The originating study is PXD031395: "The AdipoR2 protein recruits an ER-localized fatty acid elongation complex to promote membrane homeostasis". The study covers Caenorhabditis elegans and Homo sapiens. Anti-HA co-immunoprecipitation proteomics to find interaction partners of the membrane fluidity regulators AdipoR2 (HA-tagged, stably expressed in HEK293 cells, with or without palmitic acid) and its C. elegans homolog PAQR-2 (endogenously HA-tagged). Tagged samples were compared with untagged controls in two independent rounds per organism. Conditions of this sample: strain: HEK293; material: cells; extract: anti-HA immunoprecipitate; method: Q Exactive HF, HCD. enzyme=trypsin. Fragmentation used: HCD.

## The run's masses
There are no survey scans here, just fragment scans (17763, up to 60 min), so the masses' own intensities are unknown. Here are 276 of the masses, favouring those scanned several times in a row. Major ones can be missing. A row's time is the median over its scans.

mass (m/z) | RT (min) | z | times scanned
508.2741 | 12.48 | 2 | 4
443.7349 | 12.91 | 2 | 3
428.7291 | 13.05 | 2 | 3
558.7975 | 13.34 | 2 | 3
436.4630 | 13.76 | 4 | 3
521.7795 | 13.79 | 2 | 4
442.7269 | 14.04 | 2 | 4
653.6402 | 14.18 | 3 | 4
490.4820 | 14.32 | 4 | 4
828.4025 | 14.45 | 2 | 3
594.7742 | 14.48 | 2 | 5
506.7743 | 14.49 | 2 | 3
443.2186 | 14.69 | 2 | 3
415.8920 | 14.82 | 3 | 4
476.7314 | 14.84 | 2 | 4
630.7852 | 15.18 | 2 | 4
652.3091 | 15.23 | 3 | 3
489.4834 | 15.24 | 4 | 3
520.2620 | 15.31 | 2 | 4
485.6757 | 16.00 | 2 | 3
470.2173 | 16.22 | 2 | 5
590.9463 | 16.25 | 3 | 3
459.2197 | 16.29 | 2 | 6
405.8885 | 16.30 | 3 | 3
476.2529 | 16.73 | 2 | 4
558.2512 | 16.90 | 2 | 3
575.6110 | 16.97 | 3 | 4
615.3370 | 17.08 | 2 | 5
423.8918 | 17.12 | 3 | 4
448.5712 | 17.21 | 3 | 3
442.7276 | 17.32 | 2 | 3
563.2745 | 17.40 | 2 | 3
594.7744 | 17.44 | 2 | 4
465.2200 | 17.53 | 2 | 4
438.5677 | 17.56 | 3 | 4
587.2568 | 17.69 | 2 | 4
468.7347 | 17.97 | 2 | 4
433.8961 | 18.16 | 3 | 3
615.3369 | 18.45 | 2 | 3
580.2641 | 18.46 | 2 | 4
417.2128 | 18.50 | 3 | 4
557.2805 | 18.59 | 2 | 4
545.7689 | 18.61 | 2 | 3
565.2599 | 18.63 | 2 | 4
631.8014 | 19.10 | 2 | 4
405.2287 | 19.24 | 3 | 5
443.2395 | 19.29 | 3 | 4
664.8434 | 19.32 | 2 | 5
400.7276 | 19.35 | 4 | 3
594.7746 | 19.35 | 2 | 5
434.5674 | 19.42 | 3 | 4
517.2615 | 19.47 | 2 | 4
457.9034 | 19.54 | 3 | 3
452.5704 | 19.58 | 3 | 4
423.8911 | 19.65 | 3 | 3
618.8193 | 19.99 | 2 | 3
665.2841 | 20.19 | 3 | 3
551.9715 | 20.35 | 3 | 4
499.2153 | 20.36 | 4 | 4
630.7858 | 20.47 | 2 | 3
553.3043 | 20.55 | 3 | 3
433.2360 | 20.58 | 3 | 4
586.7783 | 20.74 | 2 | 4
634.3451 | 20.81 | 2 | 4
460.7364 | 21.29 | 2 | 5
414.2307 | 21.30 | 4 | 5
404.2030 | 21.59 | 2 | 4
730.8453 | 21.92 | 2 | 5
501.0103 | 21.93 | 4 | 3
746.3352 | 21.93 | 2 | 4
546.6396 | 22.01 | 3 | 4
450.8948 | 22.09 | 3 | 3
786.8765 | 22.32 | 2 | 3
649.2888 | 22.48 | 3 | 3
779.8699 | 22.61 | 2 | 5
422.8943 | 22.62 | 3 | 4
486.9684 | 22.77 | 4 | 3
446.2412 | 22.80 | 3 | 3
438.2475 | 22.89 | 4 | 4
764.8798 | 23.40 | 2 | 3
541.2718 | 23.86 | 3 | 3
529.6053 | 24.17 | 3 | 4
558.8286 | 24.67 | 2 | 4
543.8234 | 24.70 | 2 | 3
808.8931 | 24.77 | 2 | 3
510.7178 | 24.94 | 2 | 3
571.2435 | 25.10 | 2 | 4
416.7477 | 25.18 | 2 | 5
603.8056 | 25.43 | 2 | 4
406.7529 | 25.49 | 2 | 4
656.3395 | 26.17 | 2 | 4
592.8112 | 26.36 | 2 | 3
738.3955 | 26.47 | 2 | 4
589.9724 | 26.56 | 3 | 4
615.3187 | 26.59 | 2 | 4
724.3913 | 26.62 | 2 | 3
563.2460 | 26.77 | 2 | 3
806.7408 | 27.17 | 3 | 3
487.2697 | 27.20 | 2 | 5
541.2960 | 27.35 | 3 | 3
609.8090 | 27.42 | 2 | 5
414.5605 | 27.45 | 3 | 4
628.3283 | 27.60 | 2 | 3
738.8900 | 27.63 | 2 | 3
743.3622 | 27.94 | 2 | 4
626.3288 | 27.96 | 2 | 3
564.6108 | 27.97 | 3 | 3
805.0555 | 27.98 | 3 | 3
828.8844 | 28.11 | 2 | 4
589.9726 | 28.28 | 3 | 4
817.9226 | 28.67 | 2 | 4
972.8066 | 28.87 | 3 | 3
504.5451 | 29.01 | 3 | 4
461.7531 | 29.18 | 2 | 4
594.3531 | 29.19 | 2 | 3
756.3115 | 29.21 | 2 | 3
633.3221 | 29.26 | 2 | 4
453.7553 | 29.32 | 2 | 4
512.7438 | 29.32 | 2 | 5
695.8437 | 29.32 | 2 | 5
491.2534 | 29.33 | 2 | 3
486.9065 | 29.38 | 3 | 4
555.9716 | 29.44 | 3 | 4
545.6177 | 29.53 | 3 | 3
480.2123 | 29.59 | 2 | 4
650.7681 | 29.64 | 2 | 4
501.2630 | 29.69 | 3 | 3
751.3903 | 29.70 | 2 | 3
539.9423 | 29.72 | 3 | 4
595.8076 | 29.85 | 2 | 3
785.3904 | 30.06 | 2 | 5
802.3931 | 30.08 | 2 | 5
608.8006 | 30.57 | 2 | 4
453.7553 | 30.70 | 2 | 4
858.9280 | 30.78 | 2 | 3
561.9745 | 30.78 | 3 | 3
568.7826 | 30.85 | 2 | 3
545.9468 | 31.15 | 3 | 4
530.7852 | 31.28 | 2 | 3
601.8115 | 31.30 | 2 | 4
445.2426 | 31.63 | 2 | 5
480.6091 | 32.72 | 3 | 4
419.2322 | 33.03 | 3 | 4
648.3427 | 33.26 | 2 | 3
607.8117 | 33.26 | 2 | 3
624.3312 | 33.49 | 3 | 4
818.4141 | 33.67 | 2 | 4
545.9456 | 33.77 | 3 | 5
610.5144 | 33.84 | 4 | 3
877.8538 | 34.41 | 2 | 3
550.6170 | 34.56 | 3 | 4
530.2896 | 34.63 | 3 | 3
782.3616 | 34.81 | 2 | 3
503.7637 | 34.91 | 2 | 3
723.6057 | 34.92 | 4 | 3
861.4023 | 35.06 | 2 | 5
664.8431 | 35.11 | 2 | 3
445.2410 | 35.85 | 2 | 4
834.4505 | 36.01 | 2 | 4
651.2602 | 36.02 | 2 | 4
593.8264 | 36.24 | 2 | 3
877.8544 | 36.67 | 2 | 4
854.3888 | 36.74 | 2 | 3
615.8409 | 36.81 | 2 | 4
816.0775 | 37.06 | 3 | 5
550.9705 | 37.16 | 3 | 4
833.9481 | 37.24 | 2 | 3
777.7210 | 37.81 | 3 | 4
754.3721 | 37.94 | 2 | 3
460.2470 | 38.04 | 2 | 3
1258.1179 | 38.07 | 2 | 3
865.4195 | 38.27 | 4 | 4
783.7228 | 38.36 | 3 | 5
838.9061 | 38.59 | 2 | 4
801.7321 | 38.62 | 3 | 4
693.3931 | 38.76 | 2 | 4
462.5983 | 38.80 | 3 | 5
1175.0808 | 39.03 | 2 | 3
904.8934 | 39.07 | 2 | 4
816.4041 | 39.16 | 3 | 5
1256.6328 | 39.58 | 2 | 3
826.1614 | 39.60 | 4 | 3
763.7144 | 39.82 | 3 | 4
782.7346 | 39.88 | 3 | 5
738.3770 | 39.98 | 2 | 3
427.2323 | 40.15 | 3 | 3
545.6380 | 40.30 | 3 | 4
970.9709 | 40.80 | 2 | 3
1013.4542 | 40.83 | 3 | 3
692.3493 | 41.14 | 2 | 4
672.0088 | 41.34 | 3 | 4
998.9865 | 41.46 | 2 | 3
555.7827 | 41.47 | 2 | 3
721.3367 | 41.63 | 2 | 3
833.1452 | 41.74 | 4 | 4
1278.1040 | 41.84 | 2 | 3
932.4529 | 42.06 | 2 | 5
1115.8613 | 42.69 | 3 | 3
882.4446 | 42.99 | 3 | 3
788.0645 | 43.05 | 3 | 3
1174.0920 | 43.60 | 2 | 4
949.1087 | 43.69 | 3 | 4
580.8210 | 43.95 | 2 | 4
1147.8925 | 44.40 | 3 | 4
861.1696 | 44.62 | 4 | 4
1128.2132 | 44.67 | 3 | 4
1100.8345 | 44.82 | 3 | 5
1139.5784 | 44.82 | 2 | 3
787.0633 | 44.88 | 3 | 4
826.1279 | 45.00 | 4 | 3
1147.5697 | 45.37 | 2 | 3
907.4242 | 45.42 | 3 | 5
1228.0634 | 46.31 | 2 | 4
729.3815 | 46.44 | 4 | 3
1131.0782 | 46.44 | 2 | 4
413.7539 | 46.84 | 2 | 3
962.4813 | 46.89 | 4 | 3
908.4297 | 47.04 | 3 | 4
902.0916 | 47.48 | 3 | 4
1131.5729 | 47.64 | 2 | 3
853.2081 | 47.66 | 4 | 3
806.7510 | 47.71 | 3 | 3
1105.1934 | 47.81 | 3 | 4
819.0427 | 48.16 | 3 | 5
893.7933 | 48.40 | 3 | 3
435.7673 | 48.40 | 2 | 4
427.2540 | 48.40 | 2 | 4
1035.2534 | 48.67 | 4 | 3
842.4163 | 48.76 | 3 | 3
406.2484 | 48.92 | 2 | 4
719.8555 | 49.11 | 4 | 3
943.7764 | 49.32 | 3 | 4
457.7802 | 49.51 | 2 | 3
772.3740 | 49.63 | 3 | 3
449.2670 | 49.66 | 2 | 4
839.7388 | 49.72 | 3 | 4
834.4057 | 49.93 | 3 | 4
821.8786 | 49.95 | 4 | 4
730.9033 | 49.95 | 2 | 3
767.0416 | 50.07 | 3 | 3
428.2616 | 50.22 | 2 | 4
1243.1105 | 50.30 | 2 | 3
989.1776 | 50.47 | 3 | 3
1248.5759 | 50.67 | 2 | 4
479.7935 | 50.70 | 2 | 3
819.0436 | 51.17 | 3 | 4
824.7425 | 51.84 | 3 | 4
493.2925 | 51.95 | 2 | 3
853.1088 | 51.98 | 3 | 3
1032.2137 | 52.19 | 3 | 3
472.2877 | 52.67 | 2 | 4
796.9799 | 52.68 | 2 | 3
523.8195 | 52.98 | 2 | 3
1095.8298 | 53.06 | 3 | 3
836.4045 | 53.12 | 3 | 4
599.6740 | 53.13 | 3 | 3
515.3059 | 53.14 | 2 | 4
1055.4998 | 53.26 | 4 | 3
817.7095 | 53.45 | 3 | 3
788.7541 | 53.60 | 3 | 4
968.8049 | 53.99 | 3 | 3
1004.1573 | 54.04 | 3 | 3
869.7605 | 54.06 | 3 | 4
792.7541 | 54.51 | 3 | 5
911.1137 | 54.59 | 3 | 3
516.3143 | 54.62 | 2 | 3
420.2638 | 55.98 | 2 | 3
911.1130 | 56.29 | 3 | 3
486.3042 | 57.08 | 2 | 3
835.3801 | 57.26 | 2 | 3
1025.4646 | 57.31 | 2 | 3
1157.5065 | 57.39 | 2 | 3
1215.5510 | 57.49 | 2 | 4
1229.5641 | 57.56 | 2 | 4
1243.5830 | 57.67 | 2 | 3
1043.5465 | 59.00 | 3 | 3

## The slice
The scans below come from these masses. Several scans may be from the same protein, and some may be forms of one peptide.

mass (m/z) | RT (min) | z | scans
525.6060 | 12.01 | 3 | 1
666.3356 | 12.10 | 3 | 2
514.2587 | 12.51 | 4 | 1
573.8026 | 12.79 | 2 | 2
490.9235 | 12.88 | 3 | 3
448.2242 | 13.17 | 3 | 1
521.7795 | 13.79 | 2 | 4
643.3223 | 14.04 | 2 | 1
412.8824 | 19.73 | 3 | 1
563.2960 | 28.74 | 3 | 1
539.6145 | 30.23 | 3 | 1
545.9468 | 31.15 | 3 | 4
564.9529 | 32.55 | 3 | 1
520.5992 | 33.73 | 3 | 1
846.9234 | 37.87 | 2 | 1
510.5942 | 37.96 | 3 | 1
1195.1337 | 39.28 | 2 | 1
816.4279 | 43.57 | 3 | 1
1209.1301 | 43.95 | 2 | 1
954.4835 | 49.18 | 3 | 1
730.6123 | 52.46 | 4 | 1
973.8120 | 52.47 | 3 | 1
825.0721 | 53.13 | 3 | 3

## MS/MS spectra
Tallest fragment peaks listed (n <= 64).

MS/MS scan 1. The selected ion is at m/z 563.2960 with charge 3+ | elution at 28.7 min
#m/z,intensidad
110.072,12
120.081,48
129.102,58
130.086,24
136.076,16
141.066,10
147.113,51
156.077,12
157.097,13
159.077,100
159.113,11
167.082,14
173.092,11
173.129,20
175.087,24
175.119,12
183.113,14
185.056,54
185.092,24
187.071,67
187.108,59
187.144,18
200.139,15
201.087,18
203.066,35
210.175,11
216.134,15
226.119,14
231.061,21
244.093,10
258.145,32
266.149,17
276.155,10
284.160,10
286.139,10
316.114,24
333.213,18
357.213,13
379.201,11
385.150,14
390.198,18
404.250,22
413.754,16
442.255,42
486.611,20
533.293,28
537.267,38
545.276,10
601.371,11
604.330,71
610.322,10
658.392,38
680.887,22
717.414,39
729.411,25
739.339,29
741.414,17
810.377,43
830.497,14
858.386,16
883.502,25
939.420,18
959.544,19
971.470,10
Sequence: DDPSVSKEILAEAK[Carboxymethyl]K
Estimated confidence: 0.75
Annotated peaks: 604.33 is y(5); 129.10 is y(1)-18; 147.11 is y(1); 717.41 is y(6); 203.07 is a(2); 258.15 is y(4)-18(2+); 533.29 is y(4); 729.41 is y(13)(2+); 130.09 is y(1)-17; 680.89 is y(12)(2+); 404.25 is y(3); 231.06 is b(2); 486.61 is y(13)(3+); 959.54 is y(8); 333.21 is y(2); 266.15 is PSV-18 internal; 858.39 is b(8); 830.50 is y(7); 971.47 is b(9); 284.16 is PSV internal

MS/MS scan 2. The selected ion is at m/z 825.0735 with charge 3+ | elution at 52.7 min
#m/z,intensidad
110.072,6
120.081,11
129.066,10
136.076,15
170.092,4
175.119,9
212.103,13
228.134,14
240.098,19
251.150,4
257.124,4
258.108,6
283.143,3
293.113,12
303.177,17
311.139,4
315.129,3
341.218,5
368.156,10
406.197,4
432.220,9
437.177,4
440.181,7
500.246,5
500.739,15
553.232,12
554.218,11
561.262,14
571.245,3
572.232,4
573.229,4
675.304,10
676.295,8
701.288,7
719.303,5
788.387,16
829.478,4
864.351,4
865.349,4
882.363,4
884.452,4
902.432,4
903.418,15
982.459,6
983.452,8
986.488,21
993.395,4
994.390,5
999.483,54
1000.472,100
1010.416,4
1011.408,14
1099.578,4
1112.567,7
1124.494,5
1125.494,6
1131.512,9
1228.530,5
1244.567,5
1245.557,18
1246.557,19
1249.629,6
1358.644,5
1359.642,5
Sequence: EQQN[Deamidated]AFYEILHLPNLTEEQR
Estimated confidence: 0.90
Annotated peaks: 986.49 is y(8); 240.10 is b(2)-18; 303.18 is y(2); 136.08 is imm Y; 1011.41 is b(8); 561.26 is y(4); 554.22 is b(5)-18; 120.08 is imm F; 368.16 is b(3)-18; 432.22 is y(3); 175.12 is y(1); 440.18 is FYE internal; 701.29 is b(6)-18; 258.11 is b(2); 110.07 is imm H; 1125.49 is b(9) isotope; 1124.49 is b(9); 719.30 is b(6); 994.39 is b(8)-18 isotope; 993.40 is b(8)-18; 882.36 is b(7); 406.20 is YEI internal; 865.35 is b(7)-18 isotope; 864.35 is b(7)-18; 1099.58 is y(9); 572.23 is b(5); 315.13 is QN[Deamidated]A internal

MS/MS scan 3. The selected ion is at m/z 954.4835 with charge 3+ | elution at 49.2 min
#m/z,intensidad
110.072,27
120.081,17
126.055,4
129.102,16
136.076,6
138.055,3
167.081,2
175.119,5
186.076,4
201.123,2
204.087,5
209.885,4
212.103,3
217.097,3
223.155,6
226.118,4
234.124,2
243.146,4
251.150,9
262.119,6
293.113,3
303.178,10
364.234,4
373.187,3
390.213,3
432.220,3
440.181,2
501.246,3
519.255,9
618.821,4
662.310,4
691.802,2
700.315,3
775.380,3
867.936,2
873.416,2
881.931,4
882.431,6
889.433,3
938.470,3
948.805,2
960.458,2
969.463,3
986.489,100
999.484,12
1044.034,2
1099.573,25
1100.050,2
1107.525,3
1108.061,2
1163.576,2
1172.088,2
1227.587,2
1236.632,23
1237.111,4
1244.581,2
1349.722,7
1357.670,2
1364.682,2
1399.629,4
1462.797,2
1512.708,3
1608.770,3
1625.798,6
Against scan 2, the neutral mass is about 388.23 Da heavier. Recurring here: that scan's y(1), y(2), y(3), y(8) and y(9). Moved by the same mass: that scan's b(5) to 960.46 (b(8) here), b(6) to 1107.53 (b(9) here), b(8) to 1399.63 (b(11) here), b(9) to 1512.71 (b(12) here).
Sequence: FNKEQQNAFYEILHLPNLTEEQR
Estimated confidence: 0.90
Annotated peaks: 986.49 is y(8); 110.07 is imm H; 1099.57 is y(9); 1236.63 is y(10); 120.08 is imm F; 303.18 is y(2); 519.26 is b(4); 251.15 is LH internal; 1349.72 is y(11); 136.08 is imm Y; 1625.80 is b(13); 262.12 is b(2); 223.16 is LH-28 internal; 882.43 is b(14)(2+) isotope; 175.12 is y(1); 364.23 is ILH internal; 881.93 is b(14)(2+); 1399.63 is b(11); 662.31 is y(5); 243.15 is NK internal; 618.82 is y(10)(2+); 501.25 is b(4)-18; 432.22 is y(3); 969.46 is y(8)-17; 1512.71 is b(12); 373.19 is b(3)-17; 293.11 is YE internal; 390.21 is b(3); 700.32 is b(11)(2+); 775.38 is b(6); 1107.53 is b(9); 938.47 is b(15)(2+); 212.10 is PN internal; 1608.77 is b(13)-17; 1163.58 is y(19)-17(2+); 873.42 is b(14)-17(2+); 440.18 is FYE internal; 234.12 is a(2); 960.46 is b(8); 948.81 is p-17(3+); 1462.80 is y(12); 1357.67 is y(22)(2+); 1172.09 is y(19)(2+); 1108.06 is y(18)(2+); 691.80 is b(11)-17(2+)

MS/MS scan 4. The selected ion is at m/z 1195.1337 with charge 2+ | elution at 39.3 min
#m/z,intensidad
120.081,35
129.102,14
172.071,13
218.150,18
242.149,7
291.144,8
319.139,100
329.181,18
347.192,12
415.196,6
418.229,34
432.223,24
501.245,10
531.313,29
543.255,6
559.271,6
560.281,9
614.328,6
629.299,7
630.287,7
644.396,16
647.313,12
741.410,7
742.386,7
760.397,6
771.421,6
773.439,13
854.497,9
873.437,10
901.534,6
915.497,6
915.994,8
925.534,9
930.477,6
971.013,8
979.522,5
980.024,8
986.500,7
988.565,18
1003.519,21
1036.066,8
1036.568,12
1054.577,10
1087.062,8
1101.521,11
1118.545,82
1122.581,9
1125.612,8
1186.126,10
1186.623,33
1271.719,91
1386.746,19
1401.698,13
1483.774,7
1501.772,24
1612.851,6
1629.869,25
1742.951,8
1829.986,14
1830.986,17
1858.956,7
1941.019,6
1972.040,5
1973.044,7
Sequence: NGFIQSLKDDPSVSKEILAEAK
Estimated confidence: 0.99
Annotated peaks: 319.14 is b(3); 1271.72 is y(12); 1118.55 is b(10); 120.08 is imm F; 418.23 is y(4); 1186.62 is p-17(2+); 531.31 is y(5); 1629.87 is y(15); 432.22 is b(4); 1501.77 is y(14); 1003.52 is b(9); 1386.75 is y(13); 329.18 is y(3)-18; 988.57 is y(9); 218.15 is y(2); 1830.99 is y(17) isotope; 644.40 is y(6); 129.10 is y(1)-18; 1829.99 is y(17); 1401.70 is b(13); 172.07 is b(2); 773.44 is y(7); 347.19 is y(3); 1036.57 is y(19)(2+) isotope; 647.31 is b(6); 1101.52 is b(10)-17; 873.44 is b(16)(2+); 1186.13 is p-18(2+); 560.28 is b(5); 291.14 is a(3); 1742.95 is y(16); 971.01 is y(18)-17(2+); 1036.07 is y(19)(2+); 915.99 is y(17)(2+) isotope; 980.02 is y(18)(2+) isotope; 1973.04 is b(18) isotope; 742.39 is b(7)-18; 242.15 is IQ internal; 630.29 is b(6)-17; 986.50 is b(9)-17; 629.30 is b(6)-18; 1483.77 is y(14)-18; 1858.96 is b(17); 543.26 is b(5)-17; 760.40 is b(7); 901.53 is y(8); 915.50 is y(17)(2+); 415.20 is b(4)-17; 1941.02 is y(18)-17; 1612.85 is y(15)-17; 979.52 is y(18)(2+); 1972.04 is b(18)

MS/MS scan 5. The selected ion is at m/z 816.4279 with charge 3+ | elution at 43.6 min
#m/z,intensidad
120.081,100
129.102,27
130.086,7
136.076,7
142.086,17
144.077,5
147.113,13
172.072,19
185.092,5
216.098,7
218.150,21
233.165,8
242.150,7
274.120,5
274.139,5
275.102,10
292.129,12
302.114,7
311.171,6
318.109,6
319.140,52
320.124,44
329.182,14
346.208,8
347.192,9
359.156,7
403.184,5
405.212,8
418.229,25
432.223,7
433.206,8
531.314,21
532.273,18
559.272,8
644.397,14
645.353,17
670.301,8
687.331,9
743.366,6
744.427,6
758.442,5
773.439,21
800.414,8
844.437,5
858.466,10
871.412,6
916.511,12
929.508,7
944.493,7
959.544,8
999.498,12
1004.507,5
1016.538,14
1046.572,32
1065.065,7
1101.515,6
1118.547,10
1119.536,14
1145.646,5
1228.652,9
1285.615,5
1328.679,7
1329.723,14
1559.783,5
Against scan 4, this peptide measures about 58.01 Da heavier. The peaks in common include scan 4's b(4), b(10), y(2), y(3), y(4), y(5), y(6) and y(7). Shifted by that mass, divided by the ion's charge: that scan's y(8) to 959.54, y(9) to 1046.57, y(12) to 1329.72, y(14) to 1559.78, y(17)(2+) to 944.49.
Sequence: NGFIQSLKDDPSVSK[Carboxymethyl]EILAEAK
Estimated confidence: 0.75
Annotated peaks: 120.08 is imm F; 319.14 is b(3); 1046.57 is y(9); 129.10 is y(1)-18; 418.23 is y(4); 218.15 is y(2); 531.31 is y(5); 773.44 is y(7); 172.07 is b(2); 644.40 is y(6); 329.18 is y(3)-18; 1329.72 is y(12); 147.11 is y(1); 1118.55 is b(10); 347.19 is y(3); 959.54 is y(8); 242.15 is IQ internal; 130.09 is y(1)-17; 216.10 is QS internal; 359.16 is KDD internal; 944.49 is y(17)(2+); 432.22 is b(4); 1065.07 is y(19)(2+); 302.11 is b(3)-17; 743.37 is b(7)-17; 1101.52 is b(10)-17; 403.18 is SK[Carboxymethyl]E internal; 1559.78 is y(14); 185.09 is PS internal; 844.44 is y(15)(2+); 274.14 is SK[Carboxymethyl] internal; 1145.65 is y(10); 144.08 is a(2); 1285.62 is b(12)-17

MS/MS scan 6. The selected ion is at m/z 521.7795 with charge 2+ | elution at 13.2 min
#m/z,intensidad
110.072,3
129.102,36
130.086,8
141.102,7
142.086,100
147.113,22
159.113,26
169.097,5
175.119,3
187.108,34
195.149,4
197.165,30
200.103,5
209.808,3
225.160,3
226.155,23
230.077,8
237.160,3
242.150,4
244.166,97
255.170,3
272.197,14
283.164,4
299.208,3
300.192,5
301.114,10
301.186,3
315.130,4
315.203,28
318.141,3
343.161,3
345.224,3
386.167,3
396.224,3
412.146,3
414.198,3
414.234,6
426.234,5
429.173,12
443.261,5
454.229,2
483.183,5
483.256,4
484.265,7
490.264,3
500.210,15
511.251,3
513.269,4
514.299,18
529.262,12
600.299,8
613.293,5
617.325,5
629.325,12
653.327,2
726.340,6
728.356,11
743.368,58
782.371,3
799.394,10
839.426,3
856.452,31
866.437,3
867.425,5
Sequence: K[Carboxymethyl]LNDAQAPK
Estimated confidence: 0.75
Annotated peaks: 244.17 is y(2); 743.37 is y(7); 129.10 is y(1)-18; 856.45 is y(8); 315.20 is y(3); 159.11 is a(1); 226.16 is y(2)-18; 147.11 is y(1); 514.30 is y(5); 272.20 is a(2); 529.26 is b(4); 629.33 is y(6); 429.17 is NDAQ internal; 728.36 is b(6); 301.11 is NDA internal; 799.39 is b(7); 230.08 is ND internal; 600.30 is b(5); 130.09 is y(1)-17; 141.10 is AP-28 internal; 726.34 is y(7)-17; 414.23 is b(3); 200.10 is AQ internal; 443.26 is y(4); 426.23 is y(4)-17; 169.10 is AP internal; 300.19 is b(2); 315.13 is DAQ internal; 283.16 is b(2)-17; 513.27 is p-17(2+); 414.20 is LNDA internal; 343.16 is LND internal; 386.17 is DAQA internal; 782.37 is b(7)-17; 396.22 is b(3)-18; 511.25 is b(4)-18; 839.43 is y(8)-17

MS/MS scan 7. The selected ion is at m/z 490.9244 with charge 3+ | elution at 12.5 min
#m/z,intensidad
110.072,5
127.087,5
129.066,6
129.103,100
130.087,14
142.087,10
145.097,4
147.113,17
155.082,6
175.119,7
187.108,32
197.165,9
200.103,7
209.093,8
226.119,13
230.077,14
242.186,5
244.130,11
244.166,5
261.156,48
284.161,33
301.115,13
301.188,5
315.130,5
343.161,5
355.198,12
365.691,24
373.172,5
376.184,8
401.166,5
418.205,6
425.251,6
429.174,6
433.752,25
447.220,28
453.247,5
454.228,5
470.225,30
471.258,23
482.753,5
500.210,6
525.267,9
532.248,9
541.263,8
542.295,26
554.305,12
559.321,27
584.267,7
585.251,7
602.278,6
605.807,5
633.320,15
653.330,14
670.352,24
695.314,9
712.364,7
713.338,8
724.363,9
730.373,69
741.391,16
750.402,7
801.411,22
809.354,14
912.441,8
Sequence: KLNDAQAPK[Carboxymethyl]ADNK
Estimated confidence: 0.75
Annotated peaks: 129.10 is y(1)-18; 730.37 is y(6); 261.16 is y(2); 284.16 is PK[Carboxymethyl] internal; 470.23 is PK[Carboxymethyl]AD internal; 447.22 is y(4); 542.30 is b(5); 365.69 is y(6)(2+); 670.35 is b(6); 471.26 is b(4); 801.41 is y(7); 147.11 is y(1); 741.39 is b(7); 633.32 is y(5); 653.33 is b(6)-17; 230.08 is ND internal; 130.09 is y(1)-17; 301.12 is NDA internal; 355.20 is APK[Carboxymethyl] internal; 244.13 is y(2)-17; 525.27 is b(5)-17; 724.36 is b(7)-17; 376.18 is y(3); 912.44 is y(8)-17; 200.10 is AQ internal; 712.36 is y(6)-18; 584.27 is PK[Carboxymethyl]ADN internal; 429.17 is NDAQ internal; 373.17 is K[Carboxymethyl]AD internal; 343.16 is LND internal; 315.13 is DAQ internal; 605.81 is b(11)(2+); 454.23 is b(4)-17; 242.19 is b(2); 453.25 is b(4)-18

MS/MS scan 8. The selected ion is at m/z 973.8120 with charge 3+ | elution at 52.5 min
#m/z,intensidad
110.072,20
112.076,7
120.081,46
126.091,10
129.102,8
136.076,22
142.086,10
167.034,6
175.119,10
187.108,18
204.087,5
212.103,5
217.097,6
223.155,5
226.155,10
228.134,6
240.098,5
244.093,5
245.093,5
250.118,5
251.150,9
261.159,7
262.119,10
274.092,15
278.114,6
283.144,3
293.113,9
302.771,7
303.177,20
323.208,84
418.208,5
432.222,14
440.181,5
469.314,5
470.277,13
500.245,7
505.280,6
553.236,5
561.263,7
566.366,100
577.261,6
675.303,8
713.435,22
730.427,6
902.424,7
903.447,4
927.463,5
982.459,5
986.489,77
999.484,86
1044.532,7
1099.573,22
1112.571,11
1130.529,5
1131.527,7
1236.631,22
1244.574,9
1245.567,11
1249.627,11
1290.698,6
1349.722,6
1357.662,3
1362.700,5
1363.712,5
Sequence: FNK[Carboxymethyl]EQQNAFYEILHLPNLTEEQR
Estimated confidence: 0.40
Annotated peaks: 986.49 is y(8); 120.08 is imm F; 136.08 is imm Y; 1236.63 is y(10); 1099.57 is y(9); 303.18 is y(2); 110.07 is imm H; 432.22 is y(3); 262.12 is b(2); 175.12 is y(1); 561.26 is y(4); 902.42 is b(14)-17(2+); 577.26 is b(4); 1349.72 is y(11); 440.18 is FYE internal; 245.09 is b(2)-17

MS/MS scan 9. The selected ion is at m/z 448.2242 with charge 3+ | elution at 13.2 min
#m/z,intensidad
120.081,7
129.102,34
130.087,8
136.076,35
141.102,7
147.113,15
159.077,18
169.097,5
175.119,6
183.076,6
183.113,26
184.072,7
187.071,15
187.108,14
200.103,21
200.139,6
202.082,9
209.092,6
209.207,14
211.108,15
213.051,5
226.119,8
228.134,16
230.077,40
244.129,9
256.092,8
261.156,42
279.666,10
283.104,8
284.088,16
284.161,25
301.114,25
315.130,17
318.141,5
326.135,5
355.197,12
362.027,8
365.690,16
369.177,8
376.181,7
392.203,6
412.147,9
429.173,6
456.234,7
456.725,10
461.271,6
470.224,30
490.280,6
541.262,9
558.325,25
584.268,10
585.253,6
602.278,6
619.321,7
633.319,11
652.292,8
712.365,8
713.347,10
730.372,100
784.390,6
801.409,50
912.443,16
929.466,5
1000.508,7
Sequence: LNDAQAPK[Carboxymethyl]ADNK
Estimated confidence: 0.75
Annotated peaks: 730.37 is y(6); 801.41 is y(7); 261.16 is y(2); 230.08 is ND internal; 129.10 is y(1)-18; 470.22 is PK[Carboxymethyl]AD internal; 301.11 is NDA internal; 284.16 is PK[Carboxymethyl] internal; 200.10 is AQ internal; 159.08 is DA-28 internal; 315.13 is DAQ internal; 912.44 is y(8)-17; 365.69 is y(6)(2+); 228.13 is b(2); 147.11 is y(1); 211.11 is b(2)-17; 187.07 is DA internal; 355.20 is APK[Carboxymethyl] internal; 633.32 is y(5); 713.35 is y(6)-17; 584.27 is PK[Carboxymethyl]ADN internal; 456.73 is y(8)-17(2+); 244.13 is y(2)-17; 202.08 is ND-28 internal; 712.37 is y(6)-18; 130.09 is y(1)-17; 376.18 is y(3); 456.23 is y(8)-18(2+); 1000.51 is y(9); 141.10 is AP-28 internal; 429.17 is NDAQ internal; 200.14 is a(2); 392.20 is y(7)-18(2+); 784.39 is y(7)-17; 929.47 is y(8); 169.10 is AP internal; 326.14 is b(3)-17

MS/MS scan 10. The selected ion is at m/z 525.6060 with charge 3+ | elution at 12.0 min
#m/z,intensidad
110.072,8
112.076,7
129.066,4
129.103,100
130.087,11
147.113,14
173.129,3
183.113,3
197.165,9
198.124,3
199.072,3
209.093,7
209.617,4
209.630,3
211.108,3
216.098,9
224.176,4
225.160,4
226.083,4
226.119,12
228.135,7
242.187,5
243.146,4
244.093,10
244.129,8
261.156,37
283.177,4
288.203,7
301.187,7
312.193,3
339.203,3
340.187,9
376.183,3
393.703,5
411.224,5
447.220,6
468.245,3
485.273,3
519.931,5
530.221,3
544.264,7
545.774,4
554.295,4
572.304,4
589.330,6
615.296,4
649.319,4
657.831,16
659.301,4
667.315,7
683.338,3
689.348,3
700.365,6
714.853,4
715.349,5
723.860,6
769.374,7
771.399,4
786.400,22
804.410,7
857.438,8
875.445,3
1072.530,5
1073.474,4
Sequence: none found

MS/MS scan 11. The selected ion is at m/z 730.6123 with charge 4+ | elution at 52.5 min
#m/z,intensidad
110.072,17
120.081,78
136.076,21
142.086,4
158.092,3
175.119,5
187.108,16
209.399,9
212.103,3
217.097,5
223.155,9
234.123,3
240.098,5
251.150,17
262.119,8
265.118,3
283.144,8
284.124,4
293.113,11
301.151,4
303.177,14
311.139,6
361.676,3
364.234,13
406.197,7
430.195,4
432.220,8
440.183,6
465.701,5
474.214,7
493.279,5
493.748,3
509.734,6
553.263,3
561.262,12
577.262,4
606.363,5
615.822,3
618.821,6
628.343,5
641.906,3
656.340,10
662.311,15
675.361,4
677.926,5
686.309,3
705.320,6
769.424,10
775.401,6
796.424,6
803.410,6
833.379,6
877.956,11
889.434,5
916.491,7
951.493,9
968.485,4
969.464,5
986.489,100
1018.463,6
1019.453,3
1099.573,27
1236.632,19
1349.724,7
Relative to scan 3, this peptide measures about 57.99 Da heavier. Shared peaks include that scan's y(2), y(3), y(5), y(8), y(9), y(10), y(10)(2+) and y(11). Moved by the same mass: scan 3's b(6) to 833.38, b(8) to 1018.46.
Sequence: FNK[Carboxymethyl]EQQNAFYEILHLPNLTEEQR
Estimated confidence: 0.75
Annotated peaks: 986.49 is y(8); 120.08 is imm F; 1099.57 is y(9); 136.08 is imm Y; 1236.63 is y(10); 110.07 is imm H; 251.15 is LH internal; 662.31 is y(5); 303.18 is y(2); 364.23 is ILH internal; 561.26 is y(4); 877.96 is y(14)(2+); 293.11 is YE internal; 223.16 is LH-28 internal; 951.49 is y(15)(2+); 432.22 is y(3); 262.12 is b(2); 283.14 is FY-28 internal; 1349.72 is y(11); 406.20 is YEI internal; 474.21 is b(7)(2+); 509.73 is b(8)(2+); 618.82 is y(10)(2+); 705.32 is b(5); 833.38 is b(6); 796.42 is y(13)(2+); 440.18 is FYE internal; 775.40 is y(6); 1018.46 is b(8); 311.14 is FY internal; 969.46 is y(8)-17; 493.28 is EILH internal; 889.43 is y(7); 465.70 is b(7)-17(2+); 175.12 is y(1); 968.49 is y(8)-18; 577.26 is b(4); 430.20 is NK[Carboxymethyl]E internal; 675.36 is y(11)(2+); 301.15 is NK[Carboxymethyl] internal; 212.10 is PN internal; 265.12 is YE-28 internal; 158.09 is y(1)-17; 553.26 is FYEI internal; 493.75 is y(8)(2+); 234.12 is a(2)

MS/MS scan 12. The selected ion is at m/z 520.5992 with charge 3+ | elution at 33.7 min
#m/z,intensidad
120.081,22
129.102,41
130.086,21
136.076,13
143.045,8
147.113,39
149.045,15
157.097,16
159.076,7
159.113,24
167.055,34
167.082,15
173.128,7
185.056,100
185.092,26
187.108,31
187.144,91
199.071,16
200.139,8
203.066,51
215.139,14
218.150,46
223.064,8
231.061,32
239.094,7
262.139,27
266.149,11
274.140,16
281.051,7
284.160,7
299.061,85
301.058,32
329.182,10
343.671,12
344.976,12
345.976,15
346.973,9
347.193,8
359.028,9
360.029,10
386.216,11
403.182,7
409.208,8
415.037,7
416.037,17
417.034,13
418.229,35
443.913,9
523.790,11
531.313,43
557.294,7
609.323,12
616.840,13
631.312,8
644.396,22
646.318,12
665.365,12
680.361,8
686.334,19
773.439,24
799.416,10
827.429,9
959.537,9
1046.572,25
Compared with scan 4, the neutral mass is about 829.48 Da lighter. Shared peaks include scan 4's y(2), y(3), y(4), y(5), y(6) and y(7).
Sequence: DDPSVSK[Carboxymethyl]EILAEAK
Estimated confidence: 0.75
Annotated peaks: 203.07 is a(2); 218.15 is y(2); 531.31 is y(5); 129.10 is y(1)-18; 147.11 is y(1); 418.23 is y(4); 231.06 is b(2); 1046.57 is y(9); 773.44 is y(7); 644.40 is y(6); 130.09 is y(1)-17; 686.33 is PSVSK[Carboxymethyl]E internal; 274.14 is SVS internal; 616.84 is y(11)(2+); 665.37 is y(12)(2+); 523.79 is y(9)(2+); 266.15 is PSV-18 internal; 329.18 is y(3)-18; 443.91 is y(12)(3+); 959.54 is y(8); 200.14 is y(2)-18; 347.19 is y(3); 284.16 is PSV internal; 403.18 is SK[Carboxymethyl]E internal; 557.29 is PSVSK[Carboxymethyl] internal

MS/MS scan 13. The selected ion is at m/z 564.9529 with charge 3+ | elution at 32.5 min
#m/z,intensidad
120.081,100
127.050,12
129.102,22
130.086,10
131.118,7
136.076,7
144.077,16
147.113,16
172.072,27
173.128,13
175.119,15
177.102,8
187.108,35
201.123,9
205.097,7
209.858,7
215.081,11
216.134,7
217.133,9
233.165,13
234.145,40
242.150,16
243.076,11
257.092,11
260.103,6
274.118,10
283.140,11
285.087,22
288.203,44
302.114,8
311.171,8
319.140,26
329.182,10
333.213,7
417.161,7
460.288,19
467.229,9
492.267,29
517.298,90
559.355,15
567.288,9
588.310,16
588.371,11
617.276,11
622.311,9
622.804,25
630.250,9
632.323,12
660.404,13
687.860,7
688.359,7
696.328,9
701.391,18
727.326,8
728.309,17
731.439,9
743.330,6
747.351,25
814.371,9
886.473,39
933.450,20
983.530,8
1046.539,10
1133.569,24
Relative to scan 4, this peptide measures about 696.42 Da lighter. The peaks in common include scan 4's b(2) and b(3). Shifted by that mass, divided by the ion's charge: scan 4's y(15) to 933.45 (y(8) here), y(16) to 1046.54 (y(9) here), y(17) to 1133.57 (y(10) here), y(17)(2+) to 567.29 (y(10)(2+) here), y(19)(2+) to 687.86 (y(12)(2+) here).
Sequence: NGFIQSLK[Carboxymethyl]DDPSVSK
Estimated confidence: 0.75
Annotated peaks: 120.08 is imm F; 517.30 is y(5); 234.15 is y(2); 187.11 is SV internal; 172.07 is b(2); 319.14 is b(3); 747.35 is y(7); 622.80 is y(11)-17(2+); 1133.57 is y(10); 129.10 is y(1)-18; 933.45 is y(8); 242.15 is IQ internal; 144.08 is a(2); 147.11 is y(1); 173.13 is SL-28 internal; 632.32 is y(6); 130.09 is y(1)-17; 1046.54 is y(9); 329.18 is IQS internal; 467.23 is y(8)(2+); 567.29 is y(10)(2+); 622.31 is y(11)-18(2+); 201.12 is SL internal; 302.11 is b(3)-17; 311.17 is IQS-18 internal; 177.10 is GF-28 internal; 333.21 is y(3); 688.36 is y(12)(2+) isotope; 205.10 is GF internal; 417.16 is K[Carboxymethyl]DD internal; 216.13 is y(2)-18; 687.86 is y(12)(2+)

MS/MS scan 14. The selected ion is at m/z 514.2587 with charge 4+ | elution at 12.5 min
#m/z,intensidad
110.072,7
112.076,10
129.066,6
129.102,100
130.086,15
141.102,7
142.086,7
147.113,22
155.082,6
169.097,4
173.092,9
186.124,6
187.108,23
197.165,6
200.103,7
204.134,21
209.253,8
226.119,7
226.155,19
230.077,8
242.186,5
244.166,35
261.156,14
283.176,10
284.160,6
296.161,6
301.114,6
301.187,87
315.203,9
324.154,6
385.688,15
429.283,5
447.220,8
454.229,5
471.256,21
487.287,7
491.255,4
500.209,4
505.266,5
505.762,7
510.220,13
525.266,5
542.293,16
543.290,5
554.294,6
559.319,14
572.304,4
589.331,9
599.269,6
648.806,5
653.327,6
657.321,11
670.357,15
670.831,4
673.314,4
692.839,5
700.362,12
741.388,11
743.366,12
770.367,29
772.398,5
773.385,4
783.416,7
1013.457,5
Sequence: KLNDAQAPK[Carboxymethyl]EEDNNKPGK
Estimated confidence: 0.65
Lower-ranked matches: KLNDAQAPKEEDNNK[Carboxymethyl]PGK, 0.05
Same sequence; the site is what is uncertain.
Annotated peaks (first sequence): 129.10 is y(1)-18; 301.19 is y(3); 187.11 is y(2)-17; 147.11 is y(1); 204.13 is y(2); 471.26 is b(4); 542.29 is b(5); 670.36 is b(6); 130.09 is y(1)-17; 657.32 is y(11)(2+); 741.39 is b(7); 283.18 is y(3)-18; 301.11 is NDA internal; 653.33 is b(6)-17; 284.16 is y(3)-17; 186.12 is y(2)-18; 648.81 is y(11)-17(2+); 692.84 is y(12)(2+); 242.19 is b(2); 454.23 is b(4)-17; 1013.46 is y(9)-17; 772.40 is y(7); 525.27 is b(5)-17; 429.28 is y(4)

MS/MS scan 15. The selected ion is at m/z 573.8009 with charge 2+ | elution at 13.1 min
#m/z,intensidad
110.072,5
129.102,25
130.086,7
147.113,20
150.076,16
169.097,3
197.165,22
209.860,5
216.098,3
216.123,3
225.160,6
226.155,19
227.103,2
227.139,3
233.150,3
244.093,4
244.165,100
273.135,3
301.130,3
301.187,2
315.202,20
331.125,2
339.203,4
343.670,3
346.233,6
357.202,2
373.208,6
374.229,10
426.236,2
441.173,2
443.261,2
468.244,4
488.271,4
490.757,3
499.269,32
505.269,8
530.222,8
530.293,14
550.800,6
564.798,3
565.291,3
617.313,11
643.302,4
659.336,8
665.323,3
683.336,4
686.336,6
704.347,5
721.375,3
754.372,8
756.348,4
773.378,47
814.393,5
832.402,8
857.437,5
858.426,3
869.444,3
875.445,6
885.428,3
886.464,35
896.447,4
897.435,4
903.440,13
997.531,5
Sequence: none found

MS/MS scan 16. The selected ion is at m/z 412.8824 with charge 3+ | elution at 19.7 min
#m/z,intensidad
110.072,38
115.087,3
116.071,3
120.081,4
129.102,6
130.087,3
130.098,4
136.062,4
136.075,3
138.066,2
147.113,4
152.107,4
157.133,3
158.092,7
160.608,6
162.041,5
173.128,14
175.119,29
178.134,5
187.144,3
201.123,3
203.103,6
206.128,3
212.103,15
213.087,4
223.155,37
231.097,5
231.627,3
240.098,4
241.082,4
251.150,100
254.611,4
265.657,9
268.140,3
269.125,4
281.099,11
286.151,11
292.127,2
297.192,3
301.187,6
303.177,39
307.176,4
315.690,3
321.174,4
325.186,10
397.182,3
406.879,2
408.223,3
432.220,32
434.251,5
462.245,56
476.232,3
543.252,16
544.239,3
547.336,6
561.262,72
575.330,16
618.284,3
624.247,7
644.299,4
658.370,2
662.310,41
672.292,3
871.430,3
Against scan 3, this peptide measures about 1624.80 Da lighter. Recurring here: scan 3's y(1), y(2), y(3) and y(5).
Sequence: HLPNLTEEQR
Estimated confidence: 0.99
Annotated peaks: 251.15 is b(2); 561.26 is y(4); 462.25 is b(4); 662.31 is y(5); 303.18 is y(2); 110.07 is imm H; 223.16 is a(2); 432.22 is y(3); 175.12 is y(1); 575.33 is b(5); 543.25 is y(4)-18; 212.10 is PN internal; 286.15 is y(2)-17; 325.19 is LPN internal; 158.09 is y(1)-17; 547.34 is a(5); 203.10 is TE-28 internal; 434.25 is a(4); 231.10 is TE internal; 213.09 is TE-18 internal; 644.30 is y(5)-18; 231.63 is b(4)(2+); 544.24 is y(4)-17; 871.43 is y(7)-18; 406.88 is p-18(3+); 658.37 is b(6)-18

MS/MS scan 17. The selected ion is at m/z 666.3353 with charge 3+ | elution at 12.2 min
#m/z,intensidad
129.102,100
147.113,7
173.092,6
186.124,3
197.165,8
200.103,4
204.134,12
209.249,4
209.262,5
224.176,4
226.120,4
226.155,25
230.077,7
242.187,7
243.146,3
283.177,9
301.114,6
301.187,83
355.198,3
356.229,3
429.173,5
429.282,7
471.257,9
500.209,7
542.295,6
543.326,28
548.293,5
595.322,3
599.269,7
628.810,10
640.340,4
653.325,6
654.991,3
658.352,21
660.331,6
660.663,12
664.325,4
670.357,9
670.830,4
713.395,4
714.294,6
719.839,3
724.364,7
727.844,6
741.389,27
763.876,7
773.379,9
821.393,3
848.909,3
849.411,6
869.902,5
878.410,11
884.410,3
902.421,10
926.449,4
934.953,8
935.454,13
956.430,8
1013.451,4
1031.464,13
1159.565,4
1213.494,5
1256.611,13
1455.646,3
Sequence: KLNDAQAPKEEDN[Deamidated]NKPGK
Estimated confidence: 0.98
Annotated peaks: 129.10 is y(1)-18; 301.19 is y(3); 543.33 is y(5); 741.39 is b(7); 226.16 is PK internal; 658.35 is y(6); 1031.46 is y(9); 1256.61 is y(11); 935.45 is y(17)(2+) isotope; 660.66 is p-17(3+); 204.13 is y(2); 878.41 is y(16)(2+); 628.81 is y(11)(2+); 902.42 is y(8); 773.38 is y(7); 471.26 is b(4); 670.36 is b(6); 283.18 is y(3)-18; 934.95 is y(17)(2+); 147.11 is y(1); 724.36 is b(7)-17; 763.88 is y(14)(2+); 242.19 is b(2); 599.27 is PKEED internal; 429.28 is y(4); 230.08 is ND internal; 660.33 is p-18(3+); 714.29 is PKEEDN[Deamidated] internal; 301.11 is NDA internal; 727.84 is b(13)(2+); 542.30 is b(5); 653.33 is b(6)-17; 849.41 is b(15)(2+) isotope; 429.17 is NDAQ internal; 548.29 is b(10)(2+); 869.90 is y(16)-17(2+); 224.18 is b(2)-18; 713.40 is a(7); 1159.57 is y(10); 1013.45 is y(9)-18; 200.10 is AQ internal; 664.33 is y(12)(2+); 243.15 is NK internal; 355.20 is PKE internal; 884.41 is y(8)-18; 848.91 is b(15)(2+); 821.39 is y(15)(2+); 356.23 is b(3); 719.84 is y(13)-17(2+); 186.12 is y(2)-18

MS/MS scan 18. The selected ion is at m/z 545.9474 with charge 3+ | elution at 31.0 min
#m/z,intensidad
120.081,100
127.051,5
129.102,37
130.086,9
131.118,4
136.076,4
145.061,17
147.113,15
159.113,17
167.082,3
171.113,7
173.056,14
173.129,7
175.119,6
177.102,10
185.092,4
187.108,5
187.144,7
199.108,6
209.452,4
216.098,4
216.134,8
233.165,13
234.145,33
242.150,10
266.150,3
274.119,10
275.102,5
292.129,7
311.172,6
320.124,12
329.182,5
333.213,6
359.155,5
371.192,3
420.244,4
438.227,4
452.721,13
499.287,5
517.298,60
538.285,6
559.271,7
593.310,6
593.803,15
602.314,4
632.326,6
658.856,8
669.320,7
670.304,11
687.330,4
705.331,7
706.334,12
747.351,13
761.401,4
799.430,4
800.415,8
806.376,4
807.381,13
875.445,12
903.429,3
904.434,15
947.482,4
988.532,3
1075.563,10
Sequence: N[Deamidated]GFIQSLKDDPSVSK
Estimated confidence: 0.95
Annotated peaks: 120.08 is imm F; 517.30 is y(5); 129.10 is y(1)-18; 234.15 is y(2); 145.06 is a(2); 159.11 is SV-28 internal; 593.80 is y(11)-17(2+); 147.11 is y(1); 173.06 is b(2); 747.35 is y(7); 875.45 is y(8); 320.12 is b(3); 242.15 is IQ internal; 1075.56 is y(10); 130.09 is y(1)-17; 658.86 is y(12)(2+); 216.13 is y(2)-18; 292.13 is a(3); 632.33 is y(6); 538.29 is y(10)(2+); 333.21 is y(3); 311.17 is IQS-18 internal; 593.31 is y(11)-18(2+); 359.16 is KDD internal; 499.29 is y(5)-18; 329.18 is IQS internal; 187.11 is SV internal; 420.24 is y(4); 602.31 is y(11)(2+); 216.10 is QS internal; 185.09 is PS internal; 438.23 is y(8)(2+); 371.19 is PSVS internal; 988.53 is y(9); 167.08 is PS-18 internal

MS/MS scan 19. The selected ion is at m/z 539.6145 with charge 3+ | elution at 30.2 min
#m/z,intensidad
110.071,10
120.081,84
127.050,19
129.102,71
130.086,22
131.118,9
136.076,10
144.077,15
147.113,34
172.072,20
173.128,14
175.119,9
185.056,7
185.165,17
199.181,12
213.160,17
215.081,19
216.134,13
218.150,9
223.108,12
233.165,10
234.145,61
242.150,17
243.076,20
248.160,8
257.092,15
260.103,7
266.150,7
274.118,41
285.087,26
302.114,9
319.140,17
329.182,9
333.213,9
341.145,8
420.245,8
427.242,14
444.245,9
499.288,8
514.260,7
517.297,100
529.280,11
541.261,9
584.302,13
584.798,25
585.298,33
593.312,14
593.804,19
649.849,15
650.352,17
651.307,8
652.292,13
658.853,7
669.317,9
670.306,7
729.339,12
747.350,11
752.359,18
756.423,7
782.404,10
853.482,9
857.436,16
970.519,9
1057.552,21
Sequence: NGFIQSLKDD[Dehydrated]PSVSK
Estimated confidence: 0.45
Lower-ranked matches: NGFIQSLKD[Dehydrated]DPSVSK, 0.45
Same sequence; the site is what is uncertain.
Annotated peaks (first sequence): 517.30 is y(5); 120.08 is imm F; 129.10 is y(1)-18; 234.15 is y(2); 147.11 is y(1); 585.30 is y(11)-17(2+) isotope; 584.80 is y(11)-17(2+); 130.09 is y(1)-17; 1057.55 is y(10); 172.07 is b(2); 650.35 is y(12)(2+) isotope; 319.14 is b(3); 242.15 is IQ internal; 857.44 is y(8); 144.08 is a(2); 649.85 is y(12)(2+); 593.31 is y(11)(2+); 216.13 is y(2)-18; 584.30 is y(11)-18(2+); 729.34 is y(7); 529.28 is y(10)(2+); 333.21 is y(3); 302.11 is b(3)-17; 970.52 is y(9); 329.18 is IQS internal; 444.25 is SLKD internal; 341.15 is KDD[Dehydrated] internal; 499.29 is y(5)-18; 420.25 is y(4)

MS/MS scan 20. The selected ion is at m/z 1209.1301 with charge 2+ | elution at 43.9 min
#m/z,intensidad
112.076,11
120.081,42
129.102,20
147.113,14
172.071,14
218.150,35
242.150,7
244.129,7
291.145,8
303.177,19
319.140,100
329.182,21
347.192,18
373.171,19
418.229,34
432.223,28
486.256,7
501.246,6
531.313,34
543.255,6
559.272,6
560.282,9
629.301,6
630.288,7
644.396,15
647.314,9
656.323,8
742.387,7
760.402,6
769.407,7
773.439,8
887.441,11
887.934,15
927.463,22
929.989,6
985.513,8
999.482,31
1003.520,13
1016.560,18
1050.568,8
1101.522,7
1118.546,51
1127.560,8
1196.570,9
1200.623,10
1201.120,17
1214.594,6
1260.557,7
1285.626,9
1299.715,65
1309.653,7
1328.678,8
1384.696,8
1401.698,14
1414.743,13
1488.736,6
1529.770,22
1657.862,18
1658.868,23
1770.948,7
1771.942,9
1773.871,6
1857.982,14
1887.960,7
Compared with scan 4, this peptide measures about 27.99 Da heavier. Shared peaks include scan 4's b(10), b(13), y(2), y(3), y(4), y(5), y(6) and y(7). Shifted by that mass, divided by the ion's charge: scan 4's b(16)(2+) to 887.44, y(9) to 1016.56, y(12) to 1299.72, y(13) to 1414.74, y(14) to 1529.77.
Sequence: NGFIQSLKDDPSVSK[Formyl]EILAEAK
Estimated confidence: 0.90
Annotated peaks: 319.14 is b(3); 1299.72 is y(12); 1118.55 is b(10); 120.08 is imm F; 218.15 is y(2); 418.23 is y(4); 531.31 is y(5); 432.22 is b(4); 1658.87 is y(15) isotope; 1529.77 is y(14); 329.18 is y(3)-18; 129.10 is y(1)-18; 373.17 is SK[Formyl]E internal; 1657.86 is y(15); 1016.56 is y(9); 347.19 is y(3); 1201.12 is p-17(2+) isotope; 644.40 is y(6); 887.93 is b(16)(2+) isotope; 1401.70 is b(13); 1857.98 is y(17); 147.11 is y(1); 172.07 is b(2); 1003.52 is b(9); 1414.74 is y(13); 887.44 is b(16)(2+); 1200.62 is p-17(2+); 560.28 is b(5); 1771.94 is y(16) isotope; 647.31 is b(6); 1127.56 is b(21)-17(2+); 291.15 is a(3); 773.44 is y(7); 985.51 is b(9)-18; 656.32 is PSVSK[Formyl]E internal; 1101.52 is b(10)-17; 742.39 is b(7)-18; 1770.95 is y(16); 244.13 is KD internal; 630.29 is b(6)-17; 486.26 is SK[Formyl]EI internal; 242.15 is IQ internal; 629.30 is b(6)-18; 760.40 is b(7); 543.26 is b(5)-17; 1488.74 is b(14); 1773.87 is b(16)

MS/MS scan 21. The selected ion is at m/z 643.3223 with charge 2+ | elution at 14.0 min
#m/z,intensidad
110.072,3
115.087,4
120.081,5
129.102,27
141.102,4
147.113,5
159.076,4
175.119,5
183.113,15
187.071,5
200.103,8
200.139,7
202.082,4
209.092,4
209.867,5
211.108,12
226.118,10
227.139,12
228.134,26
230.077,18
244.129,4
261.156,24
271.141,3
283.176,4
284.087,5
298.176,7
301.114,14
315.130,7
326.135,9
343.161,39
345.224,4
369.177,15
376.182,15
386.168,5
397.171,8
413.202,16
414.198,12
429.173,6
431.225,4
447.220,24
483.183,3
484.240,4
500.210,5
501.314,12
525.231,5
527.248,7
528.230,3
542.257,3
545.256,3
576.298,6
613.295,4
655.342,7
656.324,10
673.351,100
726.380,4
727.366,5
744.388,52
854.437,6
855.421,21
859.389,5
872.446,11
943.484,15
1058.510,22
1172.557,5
Sequence: no confident match

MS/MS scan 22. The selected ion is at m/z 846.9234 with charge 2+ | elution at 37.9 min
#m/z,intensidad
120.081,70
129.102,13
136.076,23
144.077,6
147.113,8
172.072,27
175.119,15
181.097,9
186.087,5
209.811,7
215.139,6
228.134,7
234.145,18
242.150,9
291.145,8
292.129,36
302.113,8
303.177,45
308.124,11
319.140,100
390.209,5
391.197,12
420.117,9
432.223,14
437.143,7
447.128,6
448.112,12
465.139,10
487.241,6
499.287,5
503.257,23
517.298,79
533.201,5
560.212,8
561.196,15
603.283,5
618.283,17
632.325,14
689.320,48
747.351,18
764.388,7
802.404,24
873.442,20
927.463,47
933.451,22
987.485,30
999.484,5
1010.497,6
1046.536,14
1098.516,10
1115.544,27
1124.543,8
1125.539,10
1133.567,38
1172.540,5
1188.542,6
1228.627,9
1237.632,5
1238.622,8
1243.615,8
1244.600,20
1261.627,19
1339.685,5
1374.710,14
Compared with scan 18, the neutral mass is about 57.01 Da heavier. Shared peaks include that scan's y(1), y(2), y(5), y(6) and y(7).
Sequence: NGFIQSLK[Carboxymethyl]DDPSVSK
Estimated confidence: 0.75
Annotated peaks: 319.14 is b(3); 517.30 is y(5); 120.08 is imm F; 1133.57 is y(10); 172.07 is b(2); 933.45 is y(8); 1244.60 is y(11)-17; 1261.63 is y(11); 234.15 is y(2); 747.35 is y(7); 1374.71 is y(12); 632.33 is y(6); 432.22 is b(4); 1046.54 is y(9); 129.10 is y(1)-18; 242.15 is IQ internal; 147.11 is y(1); 302.11 is b(3)-17; 291.15 is a(3); 1243.62 is y(11)-18; 144.08 is a(2); 499.29 is y(5)-18

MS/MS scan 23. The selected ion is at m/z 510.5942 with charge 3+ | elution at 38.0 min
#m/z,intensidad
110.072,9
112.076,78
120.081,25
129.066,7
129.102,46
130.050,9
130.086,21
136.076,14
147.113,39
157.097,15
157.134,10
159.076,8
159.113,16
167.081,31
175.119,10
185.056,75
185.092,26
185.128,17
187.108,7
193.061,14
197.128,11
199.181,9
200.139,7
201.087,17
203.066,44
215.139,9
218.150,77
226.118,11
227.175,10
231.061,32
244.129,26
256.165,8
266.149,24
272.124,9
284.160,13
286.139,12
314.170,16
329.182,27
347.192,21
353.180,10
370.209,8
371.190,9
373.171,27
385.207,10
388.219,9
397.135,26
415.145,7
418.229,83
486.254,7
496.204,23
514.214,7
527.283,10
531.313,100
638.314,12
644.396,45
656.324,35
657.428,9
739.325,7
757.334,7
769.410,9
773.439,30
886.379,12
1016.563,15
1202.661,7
Compared with scan 20, the neutral mass is about 887.48 Da lighter. Shared peaks include scan 20's y(1), y(2), y(3), y(4), y(5), y(6), y(7) and y(9). Shifted by that mass: scan 20's b(10) to 231.06 (b(2) here), b(13) to 514.21 (b(5) here), b(16) to 886.38 (b(8) here).
Sequence: DDPSVSK[Formyl]EILAEAK
Estimated confidence: 0.90
Annotated peaks: 531.31 is y(5); 418.23 is y(4); 218.15 is y(2); 129.10 is y(1)-18; 644.40 is y(6); 203.07 is a(2); 147.11 is y(1); 656.32 is PSVSK[Formyl]E internal; 231.06 is b(2); 167.08 is PS-18 internal; 773.44 is y(7); 373.17 is SK[Formyl]E internal; 329.18 is y(3)-18; 244.13 is SK[Formyl] internal; 397.14 is b(4)-18; 185.09 is PS internal; 266.15 is PSV-18 internal; 496.20 is b(5)-18; 130.09 is y(1)-17; 347.19 is y(3); 185.13 is LA internal; 201.09 is AE internal; 314.17 is LAE internal; 159.11 is SV-28 internal; 1016.56 is y(9); 157.10 is PS-28 internal; 284.16 is PSV internal; 286.14 is K[Formyl]E internal; 886.38 is b(8); 226.12 is SK[Formyl]-18 internal; 385.21 is LAEA internal; 527.28 is PSVSK[Formyl] internal; 157.13 is LA-28 internal; 227.18 is IL internal; 371.19 is PSVS internal; 199.18 is IL-28 internal; 272.12 is AEA internal; 187.11 is SV internal; 486.25 is SK[Formyl]EI internal; 200.14 is y(2)-18; 514.21 is b(5); 739.33 is b(7)-18; 1202.66 is y(11); 757.33 is b(7); 415.15 is b(4)

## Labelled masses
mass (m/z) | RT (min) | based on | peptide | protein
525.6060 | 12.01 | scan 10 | unknown | -
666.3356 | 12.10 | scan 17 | KLNDAQAPKEEDN[Deamidated]NKPGK | spa of Staphylococcus aureus, a contaminant
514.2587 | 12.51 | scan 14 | KLNDAQAPK[Carboxymethyl]EEDNNKPGK (uncertain) | spa of Staphylococcus aureus, a contaminant, if the peptide is right
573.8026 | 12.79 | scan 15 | unknown | -
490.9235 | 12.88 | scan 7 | KLNDAQAPK[Carboxymethyl]ADNK (uncertain) | spa of Staphylococcus aureus, a contaminant, if the peptide is right
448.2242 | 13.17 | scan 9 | LNDAQAPK[Carboxymethyl]ADNK (uncertain) | spa of Staphylococcus aureus, a contaminant, if the peptide is right
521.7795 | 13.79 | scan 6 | K[Carboxymethyl]LNDAQAPK (uncertain) | spa of Staphylococcus aureus, a contaminant, if the peptide is right
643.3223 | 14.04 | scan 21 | unknown | -
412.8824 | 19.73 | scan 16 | HLPNLTEEQR | spa of Staphylococcus aureus, a contaminant
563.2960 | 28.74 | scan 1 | DDPSVSKEILAEAK[Carboxymethyl]K (uncertain) | spa of Staphylococcus aureus, a contaminant, if the peptide is right
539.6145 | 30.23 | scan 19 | NGFIQSLKDD[Dehydrated]PSVSK (site uncertain) | spa of Staphylococcus aureus, a contaminant
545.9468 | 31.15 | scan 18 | N[Deamidated]GFIQSLKDDPSVSK | spa of Staphylococcus aureus, a contaminant
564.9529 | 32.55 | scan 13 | NGFIQSLK[Carboxymethyl]DDPSVSK (uncertain) | spa of Staphylococcus aureus, a contaminant, if the peptide is right
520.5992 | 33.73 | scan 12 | DDPSVSK[Carboxymethyl]EILAEAK (uncertain) | spa of Staphylococcus aureus, a contaminant, if the peptide is right
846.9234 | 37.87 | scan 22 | NGFIQSLK[Carboxymethyl]DDPSVSK (uncertain) | spa of Staphylococcus aureus, a contaminant, if the peptide is right
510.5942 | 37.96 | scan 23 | DDPSVSK[Formyl]EILAEAK | spa of Staphylococcus aureus, a contaminant
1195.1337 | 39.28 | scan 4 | NGFIQSLKDDPSVSKEILAEAK | spa of Staphylococcus aureus, a contaminant
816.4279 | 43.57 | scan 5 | NGFIQSLKDDPSVSK[Carboxymethyl]EILAEAK (uncertain) | spa of Staphylococcus aureus, a contaminant, if the peptide is right
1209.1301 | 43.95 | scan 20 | NGFIQSLKDDPSVSK[Formyl]EILAEAK | spa of Staphylococcus aureus, a contaminant
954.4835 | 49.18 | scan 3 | FNKEQQNAFYEILHLPNLTEEQR | spa of Staphylococcus aureus, a contaminant
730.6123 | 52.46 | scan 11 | FNK[Carboxymethyl]EQQNAFYEILHLPNLTEEQR (uncertain) | spa of Staphylococcus aureus, a contaminant, if the peptide is right
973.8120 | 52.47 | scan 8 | FNK[Carboxymethyl]EQQNAFYEILHLPNLTEEQR (only a guess) | spa of Staphylococcus aureus, a contaminant, if the peptide is right
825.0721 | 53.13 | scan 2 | EQQN[Deamidated]AFYEILHLPNLTEEQR | spa of Staphylococcus aureus, a contaminant

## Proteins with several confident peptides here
- Scans 2, 3, 4, 16, 17, 18, 19, 20 and 23: 7 peptides of Immunoglobulin G-binding protein A (spa, P38507, Staphylococcus aureus), a common contaminant. These scans cover residues 274-336 of its 508 residues. Scans 1, 5, 6, 7, 8, 9, 11, 12, 13, 14 and 22 may belong here too.